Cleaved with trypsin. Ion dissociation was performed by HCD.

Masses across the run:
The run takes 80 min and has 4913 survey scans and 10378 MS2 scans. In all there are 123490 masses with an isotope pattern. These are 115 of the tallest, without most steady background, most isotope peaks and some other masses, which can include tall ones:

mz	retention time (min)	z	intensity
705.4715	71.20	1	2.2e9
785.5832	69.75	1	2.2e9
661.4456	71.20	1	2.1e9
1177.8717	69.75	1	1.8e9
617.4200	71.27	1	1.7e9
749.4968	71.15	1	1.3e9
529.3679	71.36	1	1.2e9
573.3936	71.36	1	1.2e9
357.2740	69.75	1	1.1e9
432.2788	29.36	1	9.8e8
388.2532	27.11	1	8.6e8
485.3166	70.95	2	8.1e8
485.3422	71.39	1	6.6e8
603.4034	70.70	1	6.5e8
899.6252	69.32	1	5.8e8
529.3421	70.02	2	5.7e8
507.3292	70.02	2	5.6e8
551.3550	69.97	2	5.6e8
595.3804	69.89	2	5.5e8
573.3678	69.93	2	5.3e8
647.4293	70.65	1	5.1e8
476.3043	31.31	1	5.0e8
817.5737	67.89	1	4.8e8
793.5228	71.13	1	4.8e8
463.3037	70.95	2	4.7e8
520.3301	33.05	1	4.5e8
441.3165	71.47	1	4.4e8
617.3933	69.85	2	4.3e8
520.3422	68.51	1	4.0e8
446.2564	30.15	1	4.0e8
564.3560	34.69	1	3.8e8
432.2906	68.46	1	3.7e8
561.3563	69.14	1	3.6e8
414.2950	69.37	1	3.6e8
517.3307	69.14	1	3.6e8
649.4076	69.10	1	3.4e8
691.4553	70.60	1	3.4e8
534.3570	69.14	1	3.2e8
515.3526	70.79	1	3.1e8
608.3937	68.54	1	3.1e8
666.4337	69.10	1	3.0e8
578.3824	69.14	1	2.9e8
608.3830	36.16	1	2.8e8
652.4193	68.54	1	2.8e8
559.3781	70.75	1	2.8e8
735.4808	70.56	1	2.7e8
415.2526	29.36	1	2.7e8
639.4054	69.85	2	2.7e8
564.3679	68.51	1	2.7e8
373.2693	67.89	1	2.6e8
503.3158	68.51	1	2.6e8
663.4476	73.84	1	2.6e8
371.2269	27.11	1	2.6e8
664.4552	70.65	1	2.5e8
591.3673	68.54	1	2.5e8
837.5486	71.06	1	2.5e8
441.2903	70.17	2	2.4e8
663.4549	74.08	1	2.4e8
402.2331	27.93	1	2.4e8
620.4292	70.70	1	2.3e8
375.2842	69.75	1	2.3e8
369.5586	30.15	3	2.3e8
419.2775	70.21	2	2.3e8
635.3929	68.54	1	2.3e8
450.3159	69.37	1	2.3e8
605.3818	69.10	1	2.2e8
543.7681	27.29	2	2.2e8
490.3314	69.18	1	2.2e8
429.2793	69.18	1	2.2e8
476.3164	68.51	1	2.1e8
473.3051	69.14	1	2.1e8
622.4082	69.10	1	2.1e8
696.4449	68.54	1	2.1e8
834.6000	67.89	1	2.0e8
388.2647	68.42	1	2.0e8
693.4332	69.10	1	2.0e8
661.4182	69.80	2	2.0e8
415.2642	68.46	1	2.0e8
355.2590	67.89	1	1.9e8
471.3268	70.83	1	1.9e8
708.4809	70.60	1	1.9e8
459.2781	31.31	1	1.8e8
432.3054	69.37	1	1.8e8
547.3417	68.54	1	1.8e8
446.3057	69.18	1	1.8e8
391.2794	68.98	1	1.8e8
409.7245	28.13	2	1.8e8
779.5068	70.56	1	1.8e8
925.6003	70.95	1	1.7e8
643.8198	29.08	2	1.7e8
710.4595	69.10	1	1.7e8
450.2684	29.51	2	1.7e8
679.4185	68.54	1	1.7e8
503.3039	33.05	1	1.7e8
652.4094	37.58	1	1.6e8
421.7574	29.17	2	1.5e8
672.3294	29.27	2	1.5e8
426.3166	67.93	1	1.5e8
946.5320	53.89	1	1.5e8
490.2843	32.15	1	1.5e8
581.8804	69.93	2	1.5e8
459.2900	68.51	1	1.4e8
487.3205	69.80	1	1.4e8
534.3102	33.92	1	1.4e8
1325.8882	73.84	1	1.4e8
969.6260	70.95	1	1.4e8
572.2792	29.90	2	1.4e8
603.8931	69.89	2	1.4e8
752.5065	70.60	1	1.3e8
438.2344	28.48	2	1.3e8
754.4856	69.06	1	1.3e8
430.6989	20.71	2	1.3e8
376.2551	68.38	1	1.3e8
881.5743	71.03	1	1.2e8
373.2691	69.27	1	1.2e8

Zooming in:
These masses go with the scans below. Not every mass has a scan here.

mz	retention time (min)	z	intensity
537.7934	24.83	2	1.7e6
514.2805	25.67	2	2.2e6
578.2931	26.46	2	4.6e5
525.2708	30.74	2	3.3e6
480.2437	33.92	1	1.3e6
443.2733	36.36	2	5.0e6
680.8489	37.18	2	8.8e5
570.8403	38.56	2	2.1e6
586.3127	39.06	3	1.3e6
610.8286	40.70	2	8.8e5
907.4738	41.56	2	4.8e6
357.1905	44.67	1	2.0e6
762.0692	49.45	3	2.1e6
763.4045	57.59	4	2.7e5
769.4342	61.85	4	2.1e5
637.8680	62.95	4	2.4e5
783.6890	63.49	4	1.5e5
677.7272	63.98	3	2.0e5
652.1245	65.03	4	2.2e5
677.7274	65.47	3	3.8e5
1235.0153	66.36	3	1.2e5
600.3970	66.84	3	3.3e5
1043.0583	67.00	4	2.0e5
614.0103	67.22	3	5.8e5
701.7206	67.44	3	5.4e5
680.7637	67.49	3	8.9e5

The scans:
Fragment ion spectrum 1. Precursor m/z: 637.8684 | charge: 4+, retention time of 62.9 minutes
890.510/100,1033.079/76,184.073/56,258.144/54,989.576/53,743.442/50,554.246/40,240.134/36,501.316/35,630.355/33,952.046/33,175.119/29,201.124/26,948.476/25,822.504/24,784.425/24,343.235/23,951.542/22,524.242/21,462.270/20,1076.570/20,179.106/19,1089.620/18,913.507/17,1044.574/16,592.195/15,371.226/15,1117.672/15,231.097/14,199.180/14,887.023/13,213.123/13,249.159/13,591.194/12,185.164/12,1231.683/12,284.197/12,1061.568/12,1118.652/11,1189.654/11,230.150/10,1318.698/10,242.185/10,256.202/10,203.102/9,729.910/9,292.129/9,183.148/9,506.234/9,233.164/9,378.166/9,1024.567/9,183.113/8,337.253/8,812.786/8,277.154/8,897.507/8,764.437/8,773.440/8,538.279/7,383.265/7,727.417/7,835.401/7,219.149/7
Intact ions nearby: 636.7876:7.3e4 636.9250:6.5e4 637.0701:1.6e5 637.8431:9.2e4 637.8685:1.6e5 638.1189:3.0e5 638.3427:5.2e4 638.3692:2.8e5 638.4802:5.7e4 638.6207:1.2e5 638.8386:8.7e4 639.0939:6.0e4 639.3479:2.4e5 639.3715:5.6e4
Match: ISGLIYEETRGVLKVFLENVIR [weak, 50%]; or ISGLIYEETRGVLKVFLENVLR [weak, 50%]
I/L variants: identical fragment masses.
Assignments for the first candidate: 175.119 y1; 183.113 b2-H2O; 201.124 b2; 203.102 internal-ET-CO; 230.150 a3; 231.097 internal-ET; 240.134 b3-H2O; 242.185 internal-LK; 249.159 internal-IY-CO; 258.144 b3; 277.154 internal-IY; 284.197 internal-GLI; 343.235 a4; 371.226 b4; 501.316 y4; 630.355 y5; 743.442 y6; 764.437 y19^3; 822.504 y14^2; 887.023 y15^2; 890.510 y7; 951.542 y16^2; 952.046 y16^2 isotope; 989.576 y8; 1024.567 b18^2; 1033.079 y17^2; 1089.620 y18^2; 1117.672 y9; 1318.698 b12

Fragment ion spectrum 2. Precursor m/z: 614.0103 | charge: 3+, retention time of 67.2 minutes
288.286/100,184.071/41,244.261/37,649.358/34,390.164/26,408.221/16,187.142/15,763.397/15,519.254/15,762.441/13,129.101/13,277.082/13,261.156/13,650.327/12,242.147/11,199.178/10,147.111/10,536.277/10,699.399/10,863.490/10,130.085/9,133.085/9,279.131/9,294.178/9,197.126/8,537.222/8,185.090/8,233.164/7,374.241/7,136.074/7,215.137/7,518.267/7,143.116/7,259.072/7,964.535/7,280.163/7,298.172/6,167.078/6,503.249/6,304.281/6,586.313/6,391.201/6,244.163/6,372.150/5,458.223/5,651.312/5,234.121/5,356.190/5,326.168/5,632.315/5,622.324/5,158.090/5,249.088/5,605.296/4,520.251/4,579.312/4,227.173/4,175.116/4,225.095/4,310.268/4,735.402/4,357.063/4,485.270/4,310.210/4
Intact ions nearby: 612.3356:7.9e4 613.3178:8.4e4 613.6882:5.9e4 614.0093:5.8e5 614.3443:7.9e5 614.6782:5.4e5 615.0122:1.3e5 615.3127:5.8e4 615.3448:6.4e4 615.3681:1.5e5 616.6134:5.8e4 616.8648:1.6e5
Match: M[Oxidation]ELFLILTTILQNFK [strong, 90%]
Assignments: 129.101 y1-H2O; 130.085 y1-NH3; 147.111 y1; 249.088 a2; 259.072 b2-H2O; 277.082 b2; 294.178 y2; 326.168 b3-CH4SO; 356.190 internal-LQN; 372.150 b3-H2O; 374.241 internal-LFL; 390.164 b3; 408.221 y3; 518.267 y4-H2O; 519.254 y4-NH3; 536.277 y4; 586.313 b5-CH4SO; 649.358 y5; 699.399 b6-CH4SO; 735.402 a6; 762.441 y6; 763.397 b6; 863.490 y7; 964.535 y8

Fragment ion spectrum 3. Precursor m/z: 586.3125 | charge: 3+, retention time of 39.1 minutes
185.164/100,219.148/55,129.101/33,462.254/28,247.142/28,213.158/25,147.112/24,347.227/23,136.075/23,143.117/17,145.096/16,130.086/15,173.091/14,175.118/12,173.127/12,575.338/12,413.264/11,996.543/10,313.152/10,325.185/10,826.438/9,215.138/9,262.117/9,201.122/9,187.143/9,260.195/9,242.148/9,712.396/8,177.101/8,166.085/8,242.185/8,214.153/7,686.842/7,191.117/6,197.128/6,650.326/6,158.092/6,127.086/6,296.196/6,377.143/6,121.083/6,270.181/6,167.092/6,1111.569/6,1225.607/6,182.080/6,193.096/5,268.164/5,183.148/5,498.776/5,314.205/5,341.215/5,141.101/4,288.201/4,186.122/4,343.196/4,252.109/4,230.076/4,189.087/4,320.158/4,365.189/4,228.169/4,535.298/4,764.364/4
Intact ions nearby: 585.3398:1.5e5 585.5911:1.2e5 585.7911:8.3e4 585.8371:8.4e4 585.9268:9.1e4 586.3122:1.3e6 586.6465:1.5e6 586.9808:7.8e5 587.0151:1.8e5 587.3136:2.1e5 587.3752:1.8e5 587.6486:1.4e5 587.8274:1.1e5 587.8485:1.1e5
Match: VITAFNDGLNHLDSLK [very strong, 99%]
Assignments: 129.101 y1-H2O; 130.086 y1-NH3; 145.096 internal-TA-CO; 147.112 y1; 173.091 internal-TA; 173.127 internal-SL-CO; 185.164 a2; 187.143 internal-IT-CO; 197.128 internal-IT-H2O; 201.122 internal-SL; 213.158 b2; 215.138 internal-IT; 230.076 internal-ND; 242.185 y2-H2O; 252.109 internal-NH; 260.195 y2; 262.117 internal-FN; 296.196 b3-H2O; 314.205 b3; 320.158 internal-TAF; 347.227 y3; 365.189 internal-LNH; 377.143 internal-FND; 462.254 y4; 498.776 y9^2; 575.338 y5; 686.842 y12^2; 712.396 y6; 764.364 y14-NH3^2; 826.438 y7; 996.543 y9; 1111.569 y10; 1225.607 y11

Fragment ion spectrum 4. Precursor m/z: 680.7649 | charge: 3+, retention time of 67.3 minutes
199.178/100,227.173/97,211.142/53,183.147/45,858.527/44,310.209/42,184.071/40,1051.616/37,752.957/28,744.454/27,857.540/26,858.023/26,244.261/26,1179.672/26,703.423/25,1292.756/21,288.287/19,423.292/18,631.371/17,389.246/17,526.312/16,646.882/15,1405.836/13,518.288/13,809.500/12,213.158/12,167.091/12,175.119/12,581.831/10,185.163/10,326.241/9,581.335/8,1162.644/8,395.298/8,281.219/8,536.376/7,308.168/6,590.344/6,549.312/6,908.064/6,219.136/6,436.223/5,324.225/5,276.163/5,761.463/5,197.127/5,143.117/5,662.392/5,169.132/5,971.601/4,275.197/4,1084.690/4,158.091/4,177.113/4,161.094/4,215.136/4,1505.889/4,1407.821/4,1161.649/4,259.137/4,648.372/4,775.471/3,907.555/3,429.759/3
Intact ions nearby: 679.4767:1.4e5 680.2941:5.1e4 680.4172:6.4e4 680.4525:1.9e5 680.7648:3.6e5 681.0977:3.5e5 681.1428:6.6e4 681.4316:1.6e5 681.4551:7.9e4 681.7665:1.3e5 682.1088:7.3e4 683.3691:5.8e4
Match: LLVPLVLLQH[Carbamidomethyl]LLLELTR [strong, 90%]
Assignments: 158.091 y1-NH3; 169.132 internal-VP-CO; 175.119 y1; 183.147 internal-PL-CO; 185.163 internal-LV-CO; 197.127 internal-VP; 199.178 a2; 211.142 internal-PL; 213.158 internal-LV; 215.136 internal-LT; 227.173 b2; 259.137 y2-NH3; 276.163 y2; 308.168 internal-H[Carbamidomethyl]L; 310.209 internal-LVP; 326.241 b3; 389.246 y3; 395.298 a4; 423.292 b4; 436.223 internal-LQH[Carbamidomethyl]; 518.288 y4; 526.312 y8^2; 536.376 b5; 549.312 internal-LLQH[Carbamidomethyl]; 581.335 y9-H2O^2; 581.831 y9-NH3^2; 590.344 y9^2; 631.371 y5; 646.882 y10^2; 703.423 y11^2; 744.454 y6; 752.957 y12^2; 809.500 y13^2; 857.540 y7; 858.023 y14^2; 858.527 y14^2 isotope; 907.555 y15^2; 908.064 y15^2 isotope; 1051.616 y8; 1162.644 y9-NH3; 1179.672 y9; 1292.756 y10; 1405.836 y11

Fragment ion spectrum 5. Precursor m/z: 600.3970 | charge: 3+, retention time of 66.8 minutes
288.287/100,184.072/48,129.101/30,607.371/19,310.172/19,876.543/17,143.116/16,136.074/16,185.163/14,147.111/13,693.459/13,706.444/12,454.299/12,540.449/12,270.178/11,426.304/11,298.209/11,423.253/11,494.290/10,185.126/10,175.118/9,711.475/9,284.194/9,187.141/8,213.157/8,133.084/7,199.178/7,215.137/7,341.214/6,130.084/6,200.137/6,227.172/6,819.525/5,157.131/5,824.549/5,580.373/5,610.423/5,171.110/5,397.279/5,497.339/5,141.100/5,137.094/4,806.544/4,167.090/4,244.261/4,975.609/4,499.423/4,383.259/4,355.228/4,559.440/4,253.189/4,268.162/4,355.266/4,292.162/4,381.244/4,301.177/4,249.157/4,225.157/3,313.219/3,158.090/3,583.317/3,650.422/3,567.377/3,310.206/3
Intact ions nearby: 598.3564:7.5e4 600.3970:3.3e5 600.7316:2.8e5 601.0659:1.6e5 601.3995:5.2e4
Match: AKLLALTLVGLVLALYK [very strong, 99%]
Assignments: 129.101 y1-H2O; 130.084 y1-NH3; 136.074 Imm-Y; 147.111 y1; 200.137 b2; 270.178 internal-LVG; 284.194 internal-VLA; 292.162 y2-H2O; 298.209 internal-LLA; 310.172 y2; 313.219 b3; 355.266 internal-KLL; 383.259 internal-LVGL; 397.279 internal-LVLA; 423.253 y3; 426.304 b4; 494.290 y4; 497.339 b5; 607.371 y5; 610.423 b6; 693.459 b7-H2O; 706.444 y6; 711.475 b7; 806.544 b8-H2O; 819.525 y7; 824.549 b8; 876.543 y8; 975.609 y9

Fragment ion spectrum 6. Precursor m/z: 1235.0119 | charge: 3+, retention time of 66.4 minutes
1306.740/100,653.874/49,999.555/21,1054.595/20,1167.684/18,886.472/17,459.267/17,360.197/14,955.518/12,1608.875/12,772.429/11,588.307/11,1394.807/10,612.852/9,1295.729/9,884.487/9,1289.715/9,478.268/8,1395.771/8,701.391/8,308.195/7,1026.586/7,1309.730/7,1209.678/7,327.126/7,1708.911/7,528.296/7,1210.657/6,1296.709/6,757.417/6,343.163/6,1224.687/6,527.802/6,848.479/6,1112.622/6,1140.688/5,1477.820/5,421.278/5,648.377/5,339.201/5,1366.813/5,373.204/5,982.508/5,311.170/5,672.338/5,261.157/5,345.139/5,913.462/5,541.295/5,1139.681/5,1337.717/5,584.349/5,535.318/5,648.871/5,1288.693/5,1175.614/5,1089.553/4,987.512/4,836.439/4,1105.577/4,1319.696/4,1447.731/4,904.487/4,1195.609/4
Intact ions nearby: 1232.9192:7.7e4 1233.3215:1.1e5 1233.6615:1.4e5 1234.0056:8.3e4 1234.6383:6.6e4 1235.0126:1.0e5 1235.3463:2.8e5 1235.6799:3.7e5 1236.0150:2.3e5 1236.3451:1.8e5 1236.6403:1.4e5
Match: [Carbamidomethyl]-AGTATGRIVAVIGAVVDVQFDEGLPPILNALEVQGR [weak, 45%]
Assignments: 308.195 internal-LPP; 360.197 y3; 421.278 internal-LPPI; 459.267 y4; 478.268 b10^2; 527.802 b11^2; 535.318 internal-PPILN; 584.349 b12^2; 588.307 y5; 612.852 b13^2; 648.377 b14^2; 653.874 y12^2; 672.338 b7; 701.391 y6; 772.429 y7; 884.487 b9; 886.472 y8; 955.518 b10; 999.555 y9; 1054.595 b11; 1105.577 y20^2; 1112.622 y10; 1139.681 a12; 1140.688 a12 isotope; 1167.684 b12; 1209.678 y11; 1224.687 b13; 1289.715 y12-NH3; 1295.729 b14; 1306.740 y12; 1366.813 a15; 1394.807 b15; 1608.875 b17; 1708.911 y33^2

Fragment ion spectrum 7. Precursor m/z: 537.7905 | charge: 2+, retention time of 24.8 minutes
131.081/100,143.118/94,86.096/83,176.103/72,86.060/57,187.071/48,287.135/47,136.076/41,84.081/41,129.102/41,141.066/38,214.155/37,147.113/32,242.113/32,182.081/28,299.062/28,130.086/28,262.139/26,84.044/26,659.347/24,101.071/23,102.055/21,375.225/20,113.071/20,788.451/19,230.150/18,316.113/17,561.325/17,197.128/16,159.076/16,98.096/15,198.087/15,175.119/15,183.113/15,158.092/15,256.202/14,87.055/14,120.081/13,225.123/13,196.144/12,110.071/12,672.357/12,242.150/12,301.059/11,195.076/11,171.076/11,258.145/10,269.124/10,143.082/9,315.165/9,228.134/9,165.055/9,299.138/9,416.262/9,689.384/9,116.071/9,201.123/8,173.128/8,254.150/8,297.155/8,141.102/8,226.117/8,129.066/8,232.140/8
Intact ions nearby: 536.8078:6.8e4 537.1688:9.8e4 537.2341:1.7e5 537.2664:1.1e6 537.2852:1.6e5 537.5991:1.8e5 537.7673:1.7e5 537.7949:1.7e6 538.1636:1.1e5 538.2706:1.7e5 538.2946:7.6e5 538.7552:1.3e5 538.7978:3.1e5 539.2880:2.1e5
Match: [Carbamidomethyl]-TQVQSVIDK [strong, 90%]
Assignments: 84.044 Imm-Q-NH3; 84.081 Imm-K-NH3; 86.096 Imm-L/I; 101.071 Imm-Q; 129.102 y1-H2O; 130.086 y1-NH3; 131.081 a1; 147.113 y1; 159.076 b1; 262.139 y2; 269.124 b2-H2O; 287.135 b2; 297.155 internal-VQS-H2O; 315.165 internal-VQS; 375.225 y3; 561.325 y5; 672.357 y6-NH3; 689.384 y6; 788.451 y7

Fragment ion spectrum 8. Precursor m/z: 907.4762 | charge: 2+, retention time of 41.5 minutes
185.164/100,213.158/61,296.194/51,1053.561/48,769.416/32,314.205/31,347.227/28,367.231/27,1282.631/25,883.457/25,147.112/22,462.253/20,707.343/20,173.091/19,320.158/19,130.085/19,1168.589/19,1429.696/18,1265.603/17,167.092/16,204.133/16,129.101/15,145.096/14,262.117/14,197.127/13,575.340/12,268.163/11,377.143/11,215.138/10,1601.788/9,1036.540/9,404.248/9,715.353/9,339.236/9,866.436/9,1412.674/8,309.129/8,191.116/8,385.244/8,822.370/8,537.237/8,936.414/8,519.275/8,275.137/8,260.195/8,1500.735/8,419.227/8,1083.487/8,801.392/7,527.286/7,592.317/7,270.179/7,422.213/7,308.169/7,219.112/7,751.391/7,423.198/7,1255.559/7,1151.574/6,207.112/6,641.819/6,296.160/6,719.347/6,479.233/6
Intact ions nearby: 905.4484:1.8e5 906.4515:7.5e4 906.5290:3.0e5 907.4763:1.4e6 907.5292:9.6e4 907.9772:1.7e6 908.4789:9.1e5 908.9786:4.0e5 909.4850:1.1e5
Against scan 3, the neutral mass is about 57.02 Da heavier. Shared peaks include that scan's b2, b3, y1, y2, y3, y4 and y5. Moved by the same mass, divided by the ion's charge: that scan's y6 to 769.416, y7 to 883.457, y9 to 1053.561, y9^2 to 527.286, y10 to 1168.589.
Match: VITAFNDGLNH[Carbamidomethyl]LDSLK [moderate, 75%]
Assignments: 129.101 y1-H2O; 130.085 y1-NH3; 145.096 internal-TA-CO; 147.112 y1; 173.091 internal-TA; 185.164 a2; 191.116 internal-AF-CO; 197.127 internal-IT-H2O; 213.158 b2; 215.138 internal-IT; 219.112 internal-AF; 260.195 y2; 262.117 internal-FN; 296.194 b3-H2O; 308.169 internal-H[Carbamidomethyl]L; 309.129 internal-NH[Carbamidomethyl]; 314.205 b3; 320.158 internal-TAF; 347.227 y3; 367.231 b4-H2O; 377.143 internal-FND; 385.244 b4; 422.213 internal-LNH[Carbamidomethyl]; 423.198 internal-H[Carbamidomethyl]LD; 462.253 y4; 479.233 internal-GLNH[Carbamidomethyl]; 527.286 y9^2; 537.237 internal-NH[Carbamidomethyl]LD; 575.340 y5; 641.819 y11^2; 715.353 y12^2; 769.416 y6; 801.392 y14^2; 866.436 y7-NH3; 883.457 y7; 1036.540 y9-NH3; 1053.561 y9; 1168.589 y10; 1265.603 y11-NH3; 1282.631 y11; 1412.674 y12-NH3; 1429.696 y12; 1500.735 y13; 1601.788 y14

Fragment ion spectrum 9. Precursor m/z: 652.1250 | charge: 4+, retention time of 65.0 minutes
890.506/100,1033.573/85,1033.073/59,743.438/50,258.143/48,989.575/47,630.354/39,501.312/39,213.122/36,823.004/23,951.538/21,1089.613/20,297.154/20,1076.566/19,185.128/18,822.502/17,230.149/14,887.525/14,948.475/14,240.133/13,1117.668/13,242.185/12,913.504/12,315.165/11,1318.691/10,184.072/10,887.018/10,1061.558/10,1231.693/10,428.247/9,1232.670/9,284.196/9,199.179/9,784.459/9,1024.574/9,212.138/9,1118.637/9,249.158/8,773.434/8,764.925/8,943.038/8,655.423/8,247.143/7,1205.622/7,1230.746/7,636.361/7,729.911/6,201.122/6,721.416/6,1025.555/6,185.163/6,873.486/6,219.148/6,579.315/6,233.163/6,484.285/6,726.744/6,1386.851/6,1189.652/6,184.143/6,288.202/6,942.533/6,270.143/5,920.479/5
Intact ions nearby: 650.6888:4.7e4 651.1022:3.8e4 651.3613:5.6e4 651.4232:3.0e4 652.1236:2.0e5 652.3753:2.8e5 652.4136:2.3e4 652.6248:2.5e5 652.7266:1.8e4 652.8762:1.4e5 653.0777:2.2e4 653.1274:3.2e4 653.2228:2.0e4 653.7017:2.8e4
Match: [Carbamidomethyl]-ISGLIYEETRGVLKVFLENVIR [very weak, 35%]; or [Carbamidomethyl]-ISGLIYEETRGVLKVFLENVLR [very weak, 35%]
I/L variants: identical fragment masses.
Assignments for the first candidate: 219.148 internal-VF-CO; 230.149 a2; 240.133 b2-H2O; 242.185 internal-LK; 247.143 internal-VF; 258.143 b2; 284.196 internal-GLI; 288.202 y2; 297.154 b3-H2O; 315.165 b3; 428.247 b4; 484.285 y4-NH3; 501.312 y4; 630.354 y5; 726.744 y18^3; 743.438 y6; 773.434 b20^3; 822.502 y14^2; 823.004 y14^2 isotope; 873.486 y7-NH3; 887.018 y15^2; 887.525 y15^2 isotope; 890.506 y7; 942.533 y16-H2O^2; 943.038 y16-H2O^2 isotope; 951.538 y16^2; 989.575 y8; 1033.073 y17^2; 1033.573 y17^2 isotope; 1089.613 y18^2; 1117.668 y9; 1230.746 y10; 1386.851 y12

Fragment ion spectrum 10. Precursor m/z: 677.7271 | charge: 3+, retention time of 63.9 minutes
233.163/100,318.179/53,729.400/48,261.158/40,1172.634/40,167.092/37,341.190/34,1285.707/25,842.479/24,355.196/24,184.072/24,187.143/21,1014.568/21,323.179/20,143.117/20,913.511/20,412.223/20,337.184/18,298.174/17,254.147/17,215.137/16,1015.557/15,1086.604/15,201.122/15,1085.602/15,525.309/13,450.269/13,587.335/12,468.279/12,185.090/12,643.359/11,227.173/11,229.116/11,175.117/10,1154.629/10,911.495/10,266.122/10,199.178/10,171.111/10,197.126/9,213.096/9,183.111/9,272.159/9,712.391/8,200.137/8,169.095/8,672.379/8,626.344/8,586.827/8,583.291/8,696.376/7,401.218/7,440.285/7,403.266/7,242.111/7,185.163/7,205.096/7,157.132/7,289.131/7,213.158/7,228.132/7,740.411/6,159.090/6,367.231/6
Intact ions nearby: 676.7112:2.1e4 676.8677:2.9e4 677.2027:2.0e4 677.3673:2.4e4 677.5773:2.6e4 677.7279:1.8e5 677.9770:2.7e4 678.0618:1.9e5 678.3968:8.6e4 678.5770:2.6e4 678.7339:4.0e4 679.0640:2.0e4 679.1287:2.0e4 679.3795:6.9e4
Match: LFGLTTILSATALGFLAH[Carbamidomethyl]K [moderate, 75%]
Assignments: 143.117 internal-GL-CO; 171.111 internal-GL; 183.111 internal-LS-H2O; 187.143 internal-LT-CO; 197.126 internal-LT-H2O; 199.178 internal-IL-CO; 201.122 internal-LS; 205.096 internal-FG; 215.137 internal-LT; 227.173 internal-IL; 233.163 a2; 254.147 internal-GLT-H2O; 261.158 b2; 266.122 internal-AH[Carbamidomethyl]; 272.159 internal-GLT; 318.179 b3; 323.179 y2-H2O; 341.190 y2; 412.223 y3; 525.309 y4; 586.827 y11^2; 643.359 y12^2; 672.379 y5; 729.400 y6; 842.479 y7; 913.511 y8; 1014.568 y9; 1085.602 y10; 1086.604 y10 isotope; 1154.629 y11-H2O; 1172.634 y11; 1285.707 y12

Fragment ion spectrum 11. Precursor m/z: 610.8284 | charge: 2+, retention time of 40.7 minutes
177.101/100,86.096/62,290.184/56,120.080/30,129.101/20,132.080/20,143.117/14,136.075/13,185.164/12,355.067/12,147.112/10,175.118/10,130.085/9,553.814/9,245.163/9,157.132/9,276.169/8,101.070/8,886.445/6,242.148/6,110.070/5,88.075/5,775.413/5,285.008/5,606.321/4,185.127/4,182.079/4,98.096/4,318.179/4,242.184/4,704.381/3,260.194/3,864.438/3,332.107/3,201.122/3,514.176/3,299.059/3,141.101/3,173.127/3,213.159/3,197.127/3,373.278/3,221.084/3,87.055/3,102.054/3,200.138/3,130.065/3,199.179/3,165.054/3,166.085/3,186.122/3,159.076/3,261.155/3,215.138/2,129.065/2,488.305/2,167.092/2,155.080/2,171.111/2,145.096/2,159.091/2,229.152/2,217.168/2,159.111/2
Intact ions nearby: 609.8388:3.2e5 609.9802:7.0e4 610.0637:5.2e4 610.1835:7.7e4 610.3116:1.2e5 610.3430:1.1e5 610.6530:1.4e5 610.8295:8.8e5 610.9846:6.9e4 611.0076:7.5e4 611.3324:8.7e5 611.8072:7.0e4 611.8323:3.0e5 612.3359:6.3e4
Match: [Carbamidomethyl]-FLQASEDLLK [moderate, 75%]
Assignments: 86.096 Imm-L/I; 101.070 Imm-Q; 102.054 Imm-E; 120.080 Imm-F; 129.101 y1-H2O; 130.085 y1-NH3; 147.112 y1; 159.076 internal-AS; 177.101 a1; 242.148 internal-LQ; 242.184 y2-H2O; 260.194 y2; 290.184 a2; 318.179 b2; 332.107 internal-SED; 373.278 y3; 488.305 y4; 704.381 y6; 775.413 y7; 886.445 y8-NH3

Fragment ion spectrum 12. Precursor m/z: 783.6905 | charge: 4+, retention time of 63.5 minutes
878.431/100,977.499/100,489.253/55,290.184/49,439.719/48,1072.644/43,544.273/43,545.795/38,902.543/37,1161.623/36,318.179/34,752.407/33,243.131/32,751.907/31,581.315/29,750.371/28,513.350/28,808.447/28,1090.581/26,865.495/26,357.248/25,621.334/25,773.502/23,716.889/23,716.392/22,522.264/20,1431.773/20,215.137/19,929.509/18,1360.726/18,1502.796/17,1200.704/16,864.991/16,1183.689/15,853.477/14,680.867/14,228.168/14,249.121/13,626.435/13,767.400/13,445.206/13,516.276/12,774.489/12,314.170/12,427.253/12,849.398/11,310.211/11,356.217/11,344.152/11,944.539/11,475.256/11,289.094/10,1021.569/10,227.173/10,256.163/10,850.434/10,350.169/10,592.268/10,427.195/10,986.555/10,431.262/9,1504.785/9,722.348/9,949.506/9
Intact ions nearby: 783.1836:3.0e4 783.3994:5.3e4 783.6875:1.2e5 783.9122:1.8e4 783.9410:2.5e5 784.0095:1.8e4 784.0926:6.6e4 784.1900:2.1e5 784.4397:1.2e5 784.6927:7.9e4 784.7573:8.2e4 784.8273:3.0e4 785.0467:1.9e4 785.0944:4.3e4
Match: [Carbamidomethyl]-VVEHVEQVLAIELLAAC[Carbamidomethyl]QGIEFLRPLK [weak, 50%]; or VVEH[Carbamidomethyl]VEQVLAIELLAAC[Carbamidomethyl]QGIEFLRPLK [very weak, 10%]
Positional isomers that this scan does not fully resolve.
Assignments for the first candidate: 215.137 internal-IE-CO; 227.173 internal-LL; 228.168 a2; 243.131 internal-IE; 256.163 b2; 289.094 internal-C[Carbamidomethyl]Q; 314.170 internal-AIE; 356.217 internal-IEL; 357.248 y3; 427.253 internal-LAIE; 439.719 b7^2; 489.253 b8^2; 513.350 y4; 522.264 b4; 545.795 b9^2; 581.315 b10^2; 621.334 b5; 626.435 y5; 680.867 y11^2; 716.392 y12^2; 716.889 y12^2 isotope; 750.371 b6; 751.907 y13^2; 752.407 y13^2 isotope; 773.502 y6; 808.447 y14^2; 850.434 a7; 864.991 y15^2; 865.495 y15^2 isotope; 878.431 b7; 902.543 y7; 929.509 y16^2; 949.506 a8; 977.499 b8; 1021.569 y18^2; 1072.644 y9; 1090.581 b9; 1161.623 b10; 1183.689 y10-NH3; 1200.704 y10; 1360.726 y11; 1431.773 y12; 1502.796 y13

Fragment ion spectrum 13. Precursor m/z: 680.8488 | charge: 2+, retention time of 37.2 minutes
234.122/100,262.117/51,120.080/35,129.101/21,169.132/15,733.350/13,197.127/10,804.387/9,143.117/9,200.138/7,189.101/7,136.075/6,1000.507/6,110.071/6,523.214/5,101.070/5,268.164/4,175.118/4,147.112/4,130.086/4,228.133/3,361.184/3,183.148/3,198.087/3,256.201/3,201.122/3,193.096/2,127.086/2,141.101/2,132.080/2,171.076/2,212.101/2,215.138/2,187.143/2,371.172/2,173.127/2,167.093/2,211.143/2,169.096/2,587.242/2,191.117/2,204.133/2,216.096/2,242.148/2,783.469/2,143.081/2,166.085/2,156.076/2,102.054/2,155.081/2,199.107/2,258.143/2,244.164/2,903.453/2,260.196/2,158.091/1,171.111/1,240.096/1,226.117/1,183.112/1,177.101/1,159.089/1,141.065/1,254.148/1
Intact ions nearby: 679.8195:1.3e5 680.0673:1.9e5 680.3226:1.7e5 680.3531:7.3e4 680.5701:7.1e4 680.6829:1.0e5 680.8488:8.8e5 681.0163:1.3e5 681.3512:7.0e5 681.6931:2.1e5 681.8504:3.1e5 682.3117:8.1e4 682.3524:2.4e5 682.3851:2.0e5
Match: [Carbamidomethyl]-GFVPVAPIC[Carbamidomethyl]TDK [moderate, 70%]
Assignments: 120.080 Imm-F; 129.101 y1-H2O; 130.086 y1-NH3; 141.101 internal-AP-CO; 143.117 internal-VA-CO; 147.112 y1; 169.096 internal-AP; 169.132 internal-VP-CO; 171.111 internal-VA; 183.148 internal-PI-CO; 197.127 internal-VP; 211.143 internal-PI; 234.122 a2; 262.117 b2; 268.164 internal-PVA; 361.184 b3; 371.172 internal-PIC[Carbamidomethyl]; 523.214 y4; 587.242 internal-PIC[Carbamidomethyl]TD; 733.350 y6; 804.387 y7; 903.453 y8; 1000.507 y9

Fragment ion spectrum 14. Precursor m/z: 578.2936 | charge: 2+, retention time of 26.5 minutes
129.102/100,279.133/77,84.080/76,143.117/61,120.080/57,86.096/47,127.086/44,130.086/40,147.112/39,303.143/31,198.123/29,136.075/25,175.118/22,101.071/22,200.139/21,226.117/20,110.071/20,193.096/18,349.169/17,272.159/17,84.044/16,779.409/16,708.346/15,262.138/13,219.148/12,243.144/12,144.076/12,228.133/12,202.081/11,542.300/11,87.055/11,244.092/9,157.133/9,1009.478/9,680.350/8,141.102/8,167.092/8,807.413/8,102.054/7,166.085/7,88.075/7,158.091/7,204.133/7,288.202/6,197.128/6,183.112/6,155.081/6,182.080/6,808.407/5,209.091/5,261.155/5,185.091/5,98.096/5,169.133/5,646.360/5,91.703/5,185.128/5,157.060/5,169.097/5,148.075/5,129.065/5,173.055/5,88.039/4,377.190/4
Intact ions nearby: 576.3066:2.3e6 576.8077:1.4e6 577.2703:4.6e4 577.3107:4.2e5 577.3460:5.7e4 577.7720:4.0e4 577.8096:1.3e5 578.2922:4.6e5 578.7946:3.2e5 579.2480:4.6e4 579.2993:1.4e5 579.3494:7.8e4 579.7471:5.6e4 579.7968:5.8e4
Match: [Carbamidomethyl]-YRPSFVSDK [weak, 60%]
Assignments: 84.080 Imm-K-NH3; 88.039 Imm-D; 120.080 Imm-F; 129.102 y1-H2O; 130.086 y1-NH3; 136.075 Imm-Y; 147.112 y1; 193.096 a1; 262.138 y2; 349.169 y3; 377.190 b2; 680.350 a5; 708.346 b5; 807.413 b6; 1009.478 b8

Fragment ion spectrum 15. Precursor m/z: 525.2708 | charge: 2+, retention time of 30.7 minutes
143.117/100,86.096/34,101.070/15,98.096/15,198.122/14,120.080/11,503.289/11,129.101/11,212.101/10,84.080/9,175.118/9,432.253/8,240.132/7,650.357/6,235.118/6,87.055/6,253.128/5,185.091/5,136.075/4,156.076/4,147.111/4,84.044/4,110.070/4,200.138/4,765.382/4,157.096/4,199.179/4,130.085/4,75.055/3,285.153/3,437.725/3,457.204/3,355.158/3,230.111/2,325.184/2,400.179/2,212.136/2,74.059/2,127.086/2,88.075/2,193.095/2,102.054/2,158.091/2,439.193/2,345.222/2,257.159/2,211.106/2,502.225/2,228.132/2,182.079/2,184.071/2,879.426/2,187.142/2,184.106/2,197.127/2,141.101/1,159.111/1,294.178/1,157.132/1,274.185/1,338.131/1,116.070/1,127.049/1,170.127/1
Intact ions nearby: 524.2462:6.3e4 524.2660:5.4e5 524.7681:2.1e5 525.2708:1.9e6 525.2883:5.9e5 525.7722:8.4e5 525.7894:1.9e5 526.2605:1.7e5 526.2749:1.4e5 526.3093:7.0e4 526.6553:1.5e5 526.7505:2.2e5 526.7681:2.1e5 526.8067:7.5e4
Match: [Carbamidomethyl]-LNDFASAVR [strong, 90%]
Assignments: 86.096 Imm-L/I; 87.055 Imm-N; 120.080 Imm-F; 143.117 a1; 158.091 y1-NH3; 175.118 y1; 212.101 internal-ASA-H2O; 230.111 internal-ASA; 257.159 a2; 274.185 y2; 285.153 b2; 345.222 y3; 400.179 b3; 432.253 y4; 503.289 y5; 650.357 y6; 765.382 y7; 879.426 y8

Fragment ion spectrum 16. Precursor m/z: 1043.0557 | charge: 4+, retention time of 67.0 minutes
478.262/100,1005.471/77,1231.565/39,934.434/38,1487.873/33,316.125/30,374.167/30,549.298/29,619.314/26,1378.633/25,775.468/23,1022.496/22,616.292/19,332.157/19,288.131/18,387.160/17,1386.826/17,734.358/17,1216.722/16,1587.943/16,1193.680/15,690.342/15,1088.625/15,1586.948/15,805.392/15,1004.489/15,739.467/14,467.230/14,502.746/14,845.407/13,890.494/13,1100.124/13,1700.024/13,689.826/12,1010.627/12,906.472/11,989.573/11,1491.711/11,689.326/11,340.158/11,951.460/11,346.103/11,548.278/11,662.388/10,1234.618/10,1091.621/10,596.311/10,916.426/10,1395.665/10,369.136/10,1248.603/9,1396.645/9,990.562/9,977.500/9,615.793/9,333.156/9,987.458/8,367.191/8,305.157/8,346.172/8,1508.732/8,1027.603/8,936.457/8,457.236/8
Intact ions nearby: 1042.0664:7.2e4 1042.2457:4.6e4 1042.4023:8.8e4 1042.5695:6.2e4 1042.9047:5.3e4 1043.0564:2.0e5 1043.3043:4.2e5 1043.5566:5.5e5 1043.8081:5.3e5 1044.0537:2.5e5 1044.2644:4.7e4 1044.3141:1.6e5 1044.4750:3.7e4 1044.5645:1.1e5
Match: unassigned

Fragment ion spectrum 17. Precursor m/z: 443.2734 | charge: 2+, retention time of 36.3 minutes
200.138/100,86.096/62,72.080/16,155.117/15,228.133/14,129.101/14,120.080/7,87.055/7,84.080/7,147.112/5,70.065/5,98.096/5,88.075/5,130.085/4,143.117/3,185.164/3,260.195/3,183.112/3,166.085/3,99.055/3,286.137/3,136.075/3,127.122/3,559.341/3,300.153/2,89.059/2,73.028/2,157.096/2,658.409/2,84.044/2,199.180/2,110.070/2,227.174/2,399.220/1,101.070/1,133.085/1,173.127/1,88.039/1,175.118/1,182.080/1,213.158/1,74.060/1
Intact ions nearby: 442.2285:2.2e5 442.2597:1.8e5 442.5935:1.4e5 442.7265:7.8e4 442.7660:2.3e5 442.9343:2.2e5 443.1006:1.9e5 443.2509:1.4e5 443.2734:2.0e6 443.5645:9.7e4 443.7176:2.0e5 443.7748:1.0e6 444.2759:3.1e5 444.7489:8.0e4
Match: [Carbamidomethyl]-GLVGEIIK [weak, 50%]
Assignments: 72.080 Imm-V; 84.044 Imm-E-H2O; 84.080 Imm-K-NH3; 86.096 Imm-L/I; 87.055 a1; 129.101 y1-H2O; 130.085 y1-NH3; 147.112 y1; 157.096 internal-VG; 185.164 internal-LV-CO; 199.180 internal-II-CO; 200.138 a2; 213.158 internal-LV; 227.174 internal-II; 228.133 b2; 260.195 y2; 286.137 internal-VGE; 300.153 internal-GEI; 399.220 internal-LVGE; 559.341 y5; 658.409 y6

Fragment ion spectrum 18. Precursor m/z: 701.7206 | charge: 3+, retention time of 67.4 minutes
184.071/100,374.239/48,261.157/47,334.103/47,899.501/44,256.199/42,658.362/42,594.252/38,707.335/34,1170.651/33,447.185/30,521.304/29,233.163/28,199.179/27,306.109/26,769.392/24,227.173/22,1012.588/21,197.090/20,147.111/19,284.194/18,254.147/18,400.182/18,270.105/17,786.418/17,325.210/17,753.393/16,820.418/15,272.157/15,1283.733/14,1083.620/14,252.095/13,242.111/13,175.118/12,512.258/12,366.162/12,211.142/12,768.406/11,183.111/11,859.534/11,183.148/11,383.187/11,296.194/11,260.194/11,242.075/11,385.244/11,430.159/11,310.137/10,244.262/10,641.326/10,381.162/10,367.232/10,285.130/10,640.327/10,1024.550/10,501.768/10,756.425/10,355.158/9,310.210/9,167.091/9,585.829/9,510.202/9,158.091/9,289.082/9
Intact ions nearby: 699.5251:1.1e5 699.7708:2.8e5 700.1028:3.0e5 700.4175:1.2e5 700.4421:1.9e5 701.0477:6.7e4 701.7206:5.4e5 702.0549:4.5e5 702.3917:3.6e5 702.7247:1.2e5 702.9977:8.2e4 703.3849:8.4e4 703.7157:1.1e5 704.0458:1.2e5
Match: [Carbamidomethyl]-M[Oxidation]ELFLLLSAILQHFNLK [weak, 40%]
Assignments: 147.111 y1; 199.179 internal-LL-CO; 227.173 internal-LL; 254.147 internal-LSA-H2O; 260.194 y2; 261.157 y4^2; 270.105 b2-CH4SO; 272.157 internal-LSA; 285.130 internal-HF; 306.109 a2; 334.103 b2; 374.239 y3; 383.187 b3-CH4SO; 385.244 internal-LLSA; 447.185 b3; 512.258 internal-HFNL; 521.304 y4; 585.829 y10^2; 594.252 b4; 658.362 y5; 707.335 b5; 756.425 b6-CH4SO; 769.392 y6-NH3; 786.418 y6; 820.418 b6; 899.501 y7; 1012.588 y8; 1083.620 y9; 1170.651 y10; 1283.733 y11

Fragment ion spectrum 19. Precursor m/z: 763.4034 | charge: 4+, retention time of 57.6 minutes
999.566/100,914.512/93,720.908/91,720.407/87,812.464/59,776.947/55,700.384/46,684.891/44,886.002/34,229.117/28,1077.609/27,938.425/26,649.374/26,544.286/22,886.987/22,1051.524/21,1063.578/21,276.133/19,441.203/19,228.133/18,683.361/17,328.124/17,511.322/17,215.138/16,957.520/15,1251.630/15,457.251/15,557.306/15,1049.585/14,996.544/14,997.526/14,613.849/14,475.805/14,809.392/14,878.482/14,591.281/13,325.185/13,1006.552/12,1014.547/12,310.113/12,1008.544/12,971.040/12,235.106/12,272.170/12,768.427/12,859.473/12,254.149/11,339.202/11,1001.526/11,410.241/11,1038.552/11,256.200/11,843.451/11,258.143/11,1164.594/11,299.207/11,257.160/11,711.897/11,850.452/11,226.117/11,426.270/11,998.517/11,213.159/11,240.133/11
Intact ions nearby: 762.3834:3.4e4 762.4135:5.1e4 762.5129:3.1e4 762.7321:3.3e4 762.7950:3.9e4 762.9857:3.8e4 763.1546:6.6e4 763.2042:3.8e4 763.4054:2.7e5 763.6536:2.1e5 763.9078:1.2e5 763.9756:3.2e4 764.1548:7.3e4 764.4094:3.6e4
Match: LDAGSFGTM[Oxidation]GVGLGFAIAAALVAKDRSPGQR selected as M+1 [very strong, 99%]
Assignments: 213.159 internal-LV; 228.133 internal-GLG; 229.117 b2; 235.106 internal-SF; 276.133 internal-GFA; 299.207 internal-VAK; 457.251 y4; 544.286 y5; 557.306 y10^2; 591.281 b6; 613.849 y11^2; 649.374 y12^2; 683.361 y6-NH3; 684.891 y13^2; 700.384 y6; 711.897 y14-NH3^2; 720.407 y14^2; 720.908 y14^2 isotope; 768.427 y15-NH3^2; 776.947 y15^2; 812.464 y16^2; 886.002 y17^2; 914.512 y18^2; 971.040 y19^2; 996.544 y9-H2O; 997.526 y9-NH3; 999.566 y20^2; 1014.547 y9; 1077.609 y22^2

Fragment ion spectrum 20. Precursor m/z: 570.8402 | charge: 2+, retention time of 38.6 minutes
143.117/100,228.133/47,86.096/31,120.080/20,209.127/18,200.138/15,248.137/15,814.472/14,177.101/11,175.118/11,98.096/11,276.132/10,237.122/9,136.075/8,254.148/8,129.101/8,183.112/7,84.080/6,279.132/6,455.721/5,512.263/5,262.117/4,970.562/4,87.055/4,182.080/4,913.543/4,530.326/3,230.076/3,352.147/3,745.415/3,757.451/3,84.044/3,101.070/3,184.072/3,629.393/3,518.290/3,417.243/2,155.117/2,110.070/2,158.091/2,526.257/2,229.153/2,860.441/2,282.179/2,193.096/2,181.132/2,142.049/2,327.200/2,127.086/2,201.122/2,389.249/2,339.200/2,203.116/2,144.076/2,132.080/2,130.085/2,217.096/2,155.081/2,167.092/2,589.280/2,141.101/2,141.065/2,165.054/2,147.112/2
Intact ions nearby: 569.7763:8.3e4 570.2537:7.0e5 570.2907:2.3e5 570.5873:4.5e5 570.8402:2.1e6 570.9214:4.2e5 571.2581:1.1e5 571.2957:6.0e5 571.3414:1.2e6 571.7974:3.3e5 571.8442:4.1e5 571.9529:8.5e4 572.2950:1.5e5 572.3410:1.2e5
Match: [Carbamidomethyl]-LGVGGAVLLER [strong, 90%]
Assignments: 84.044 Imm-E-H2O; 86.096 Imm-L/I; 143.117 a1; 158.091 y1-NH3; 175.118 y1; 200.138 a2; 228.133 b2; 327.200 b3; 417.243 y3; 530.326 y4; 629.393 y5; 757.451 y7; 814.472 y8; 913.543 y9; 970.562 y10

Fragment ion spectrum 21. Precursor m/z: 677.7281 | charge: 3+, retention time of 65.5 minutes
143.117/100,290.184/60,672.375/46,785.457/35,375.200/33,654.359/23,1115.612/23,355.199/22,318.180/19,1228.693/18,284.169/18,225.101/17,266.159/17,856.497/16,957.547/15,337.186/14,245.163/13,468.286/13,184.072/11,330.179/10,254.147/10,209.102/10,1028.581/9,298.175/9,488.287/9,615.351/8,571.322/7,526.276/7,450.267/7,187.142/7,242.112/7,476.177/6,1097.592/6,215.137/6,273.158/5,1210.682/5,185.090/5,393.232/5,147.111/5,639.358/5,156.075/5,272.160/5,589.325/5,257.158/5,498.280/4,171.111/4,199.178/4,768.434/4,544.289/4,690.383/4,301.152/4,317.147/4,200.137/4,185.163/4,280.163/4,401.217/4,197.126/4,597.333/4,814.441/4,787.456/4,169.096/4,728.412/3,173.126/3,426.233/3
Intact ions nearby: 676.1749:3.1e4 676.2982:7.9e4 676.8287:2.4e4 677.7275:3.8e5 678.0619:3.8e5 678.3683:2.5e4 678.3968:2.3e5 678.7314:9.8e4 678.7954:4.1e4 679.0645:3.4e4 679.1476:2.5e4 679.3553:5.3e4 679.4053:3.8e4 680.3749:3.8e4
Match: [Carbamidomethyl]-LFGLTTILSATALGFLAHK [strong, 90%]
Assignments: 143.117 a1; 147.111 y1; 171.111 b1; 187.142 internal-LT-CO; 197.126 internal-LT-H2O; 209.102 internal-AH; 215.137 internal-LT; 254.147 internal-GLT-H2O; 266.159 y2-H2O; 272.160 internal-GLT; 284.169 y2; 290.184 a2; 318.180 b2; 355.199 y3; 375.200 b3; 393.232 y7^2; 468.286 y4; 488.287 b4; 571.322 b5-H2O; 589.325 b5; 615.351 y5; 672.375 y6; 690.383 b6; 768.434 y7-NH3; 785.457 y7; 856.497 y8; 957.547 y9; 1028.581 y10; 1097.592 y11-H2O; 1115.612 y11; 1210.682 y12-H2O; 1228.693 y12

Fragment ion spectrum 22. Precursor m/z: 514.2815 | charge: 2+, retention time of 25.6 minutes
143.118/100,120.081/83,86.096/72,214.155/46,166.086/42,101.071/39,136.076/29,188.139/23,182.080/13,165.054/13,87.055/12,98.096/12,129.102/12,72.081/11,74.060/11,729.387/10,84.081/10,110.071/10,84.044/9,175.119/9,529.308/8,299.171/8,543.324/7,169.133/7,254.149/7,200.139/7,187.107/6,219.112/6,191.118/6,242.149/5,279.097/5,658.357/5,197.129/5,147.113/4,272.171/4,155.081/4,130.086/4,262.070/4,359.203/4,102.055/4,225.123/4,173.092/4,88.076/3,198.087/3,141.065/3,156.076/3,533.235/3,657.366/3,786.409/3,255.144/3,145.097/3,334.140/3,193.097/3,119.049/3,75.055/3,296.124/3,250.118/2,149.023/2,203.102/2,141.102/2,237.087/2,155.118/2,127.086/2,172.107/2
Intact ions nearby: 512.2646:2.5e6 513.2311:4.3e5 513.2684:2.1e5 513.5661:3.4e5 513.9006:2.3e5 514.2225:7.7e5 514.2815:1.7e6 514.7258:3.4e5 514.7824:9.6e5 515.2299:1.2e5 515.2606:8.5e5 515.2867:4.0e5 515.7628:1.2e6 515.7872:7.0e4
Match: [Carbamidomethyl]-LQAEGLSPR [moderate, 65%]
Assignments: 84.044 Imm-E-H2O; 86.096 Imm-L/I; 101.071 Imm-Q; 102.055 Imm-E; 143.118 a1; 175.119 y1; 255.144 y2-NH3; 272.171 y2; 299.171 b2; 359.203 y3; 529.308 y5; 658.357 y6; 729.387 y7

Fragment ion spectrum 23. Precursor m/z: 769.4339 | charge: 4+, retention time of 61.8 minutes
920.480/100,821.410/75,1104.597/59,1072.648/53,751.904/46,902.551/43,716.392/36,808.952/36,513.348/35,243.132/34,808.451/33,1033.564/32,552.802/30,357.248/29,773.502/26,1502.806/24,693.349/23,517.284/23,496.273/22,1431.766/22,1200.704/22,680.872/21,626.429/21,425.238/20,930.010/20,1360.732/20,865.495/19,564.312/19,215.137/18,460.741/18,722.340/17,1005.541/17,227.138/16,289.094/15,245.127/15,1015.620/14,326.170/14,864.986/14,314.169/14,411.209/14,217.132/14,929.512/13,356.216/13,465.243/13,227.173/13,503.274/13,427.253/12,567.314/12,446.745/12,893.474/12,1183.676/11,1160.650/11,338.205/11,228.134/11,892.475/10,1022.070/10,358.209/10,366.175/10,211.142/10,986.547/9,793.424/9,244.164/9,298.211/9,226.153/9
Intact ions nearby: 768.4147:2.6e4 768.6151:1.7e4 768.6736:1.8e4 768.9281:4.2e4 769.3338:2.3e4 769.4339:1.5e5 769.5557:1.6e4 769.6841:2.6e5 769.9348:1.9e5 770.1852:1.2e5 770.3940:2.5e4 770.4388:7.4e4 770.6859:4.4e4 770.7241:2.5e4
Match: VVEHVEQVLAIELLAAC[Carbamidomethyl]QGIEFLRPLK [very strong, 99%]
Assignments: 211.142 internal-PL; 215.137 internal-IE-CO; 227.173 internal-LL; 228.134 internal-QV; 243.132 internal-IE; 289.094 internal-C[Carbamidomethyl]Q; 298.211 internal-LAI; 314.169 internal-AIE; 338.205 internal-IEL-H2O; 356.216 internal-IEL; 357.248 y3; 366.175 internal-VEH; 411.209 b7^2; 427.253 internal-LAIE; 460.741 b8^2; 465.243 b4; 513.348 y4; 517.284 b9^2; 552.802 b10^2; 564.312 b5; 626.429 y5; 680.872 y11^2; 693.349 b6; 716.392 y12^2; 751.904 y13^2; 773.502 y6; 808.451 y14^2; 808.952 y14^2 isotope; 821.410 b7; 864.986 y15^2; 865.495 y15^2 isotope; 902.551 y7; 920.480 b8; 929.512 y16^2; 930.010 y16^2 isotope; 1015.620 y8; 1033.564 b9; 1072.648 y9; 1104.597 b10; 1183.676 y10-NH3; 1200.704 y10; 1360.732 y11; 1431.766 y12; 1502.806 y13

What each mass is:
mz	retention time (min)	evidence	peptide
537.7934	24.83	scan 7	[Carbamidomethyl]-TQVQSVIDK
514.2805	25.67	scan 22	[Carbamidomethyl]-LQAEGLSPR (uncertain)
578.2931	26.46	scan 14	[Carbamidomethyl]-YRPSFVSDK (uncertain)
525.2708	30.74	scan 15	[Carbamidomethyl]-LNDFASAVR
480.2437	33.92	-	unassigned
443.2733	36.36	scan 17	[Carbamidomethyl]-GLVGEIIK (uncertain)
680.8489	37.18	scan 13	[Carbamidomethyl]-GFVPVAPIC[Carbamidomethyl]TDK (uncertain)
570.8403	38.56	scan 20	[Carbamidomethyl]-LGVGGAVLLER
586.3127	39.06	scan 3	VITAFNDGLNHLDSLK
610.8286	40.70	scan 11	[Carbamidomethyl]-FLQASEDLLK (uncertain)
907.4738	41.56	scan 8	VITAFNDGLNH[Carbamidomethyl]LDSLK (uncertain)
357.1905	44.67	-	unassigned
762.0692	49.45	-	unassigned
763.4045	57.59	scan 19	LDAGSFGTM[Oxidation]GVGLGFAIAAALVAKDRSPGQR selected as M+1
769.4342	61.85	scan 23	VVEHVEQVLAIELLAAC[Carbamidomethyl]QGIEFLRPLK
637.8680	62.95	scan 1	ISGLIYEETRGVLKVFLENVIR (I or L uncertain)
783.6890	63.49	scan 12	[Carbamidomethyl]-VVEHVEQVLAIELLAAC[Carbamidomethyl]QGIEFLRPLK (uncertain)
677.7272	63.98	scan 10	LFGLTTILSATALGFLAH[Carbamidomethyl]K (uncertain)
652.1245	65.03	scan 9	[Carbamidomethyl]-ISGLIYEETRGVLKVFLENVIR (only a guess)
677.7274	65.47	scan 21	[Carbamidomethyl]-LFGLTTILSATALGFLAHK
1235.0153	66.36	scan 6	[Carbamidomethyl]-AGTATGRIVAVIGAVVDVQFDEGLPPILNALEVQGR (only a guess)
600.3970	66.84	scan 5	AKLLALTLVGLVLALYK
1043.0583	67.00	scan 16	unassigned
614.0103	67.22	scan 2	M[Oxidation]ELFLILTTILQNFK
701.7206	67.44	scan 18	[Carbamidomethyl]-M[Oxidation]ELFLLLSAILQHFNLK (only a guess)
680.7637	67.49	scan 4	LLVPLVLLQH[Carbamidomethyl]LLLELTR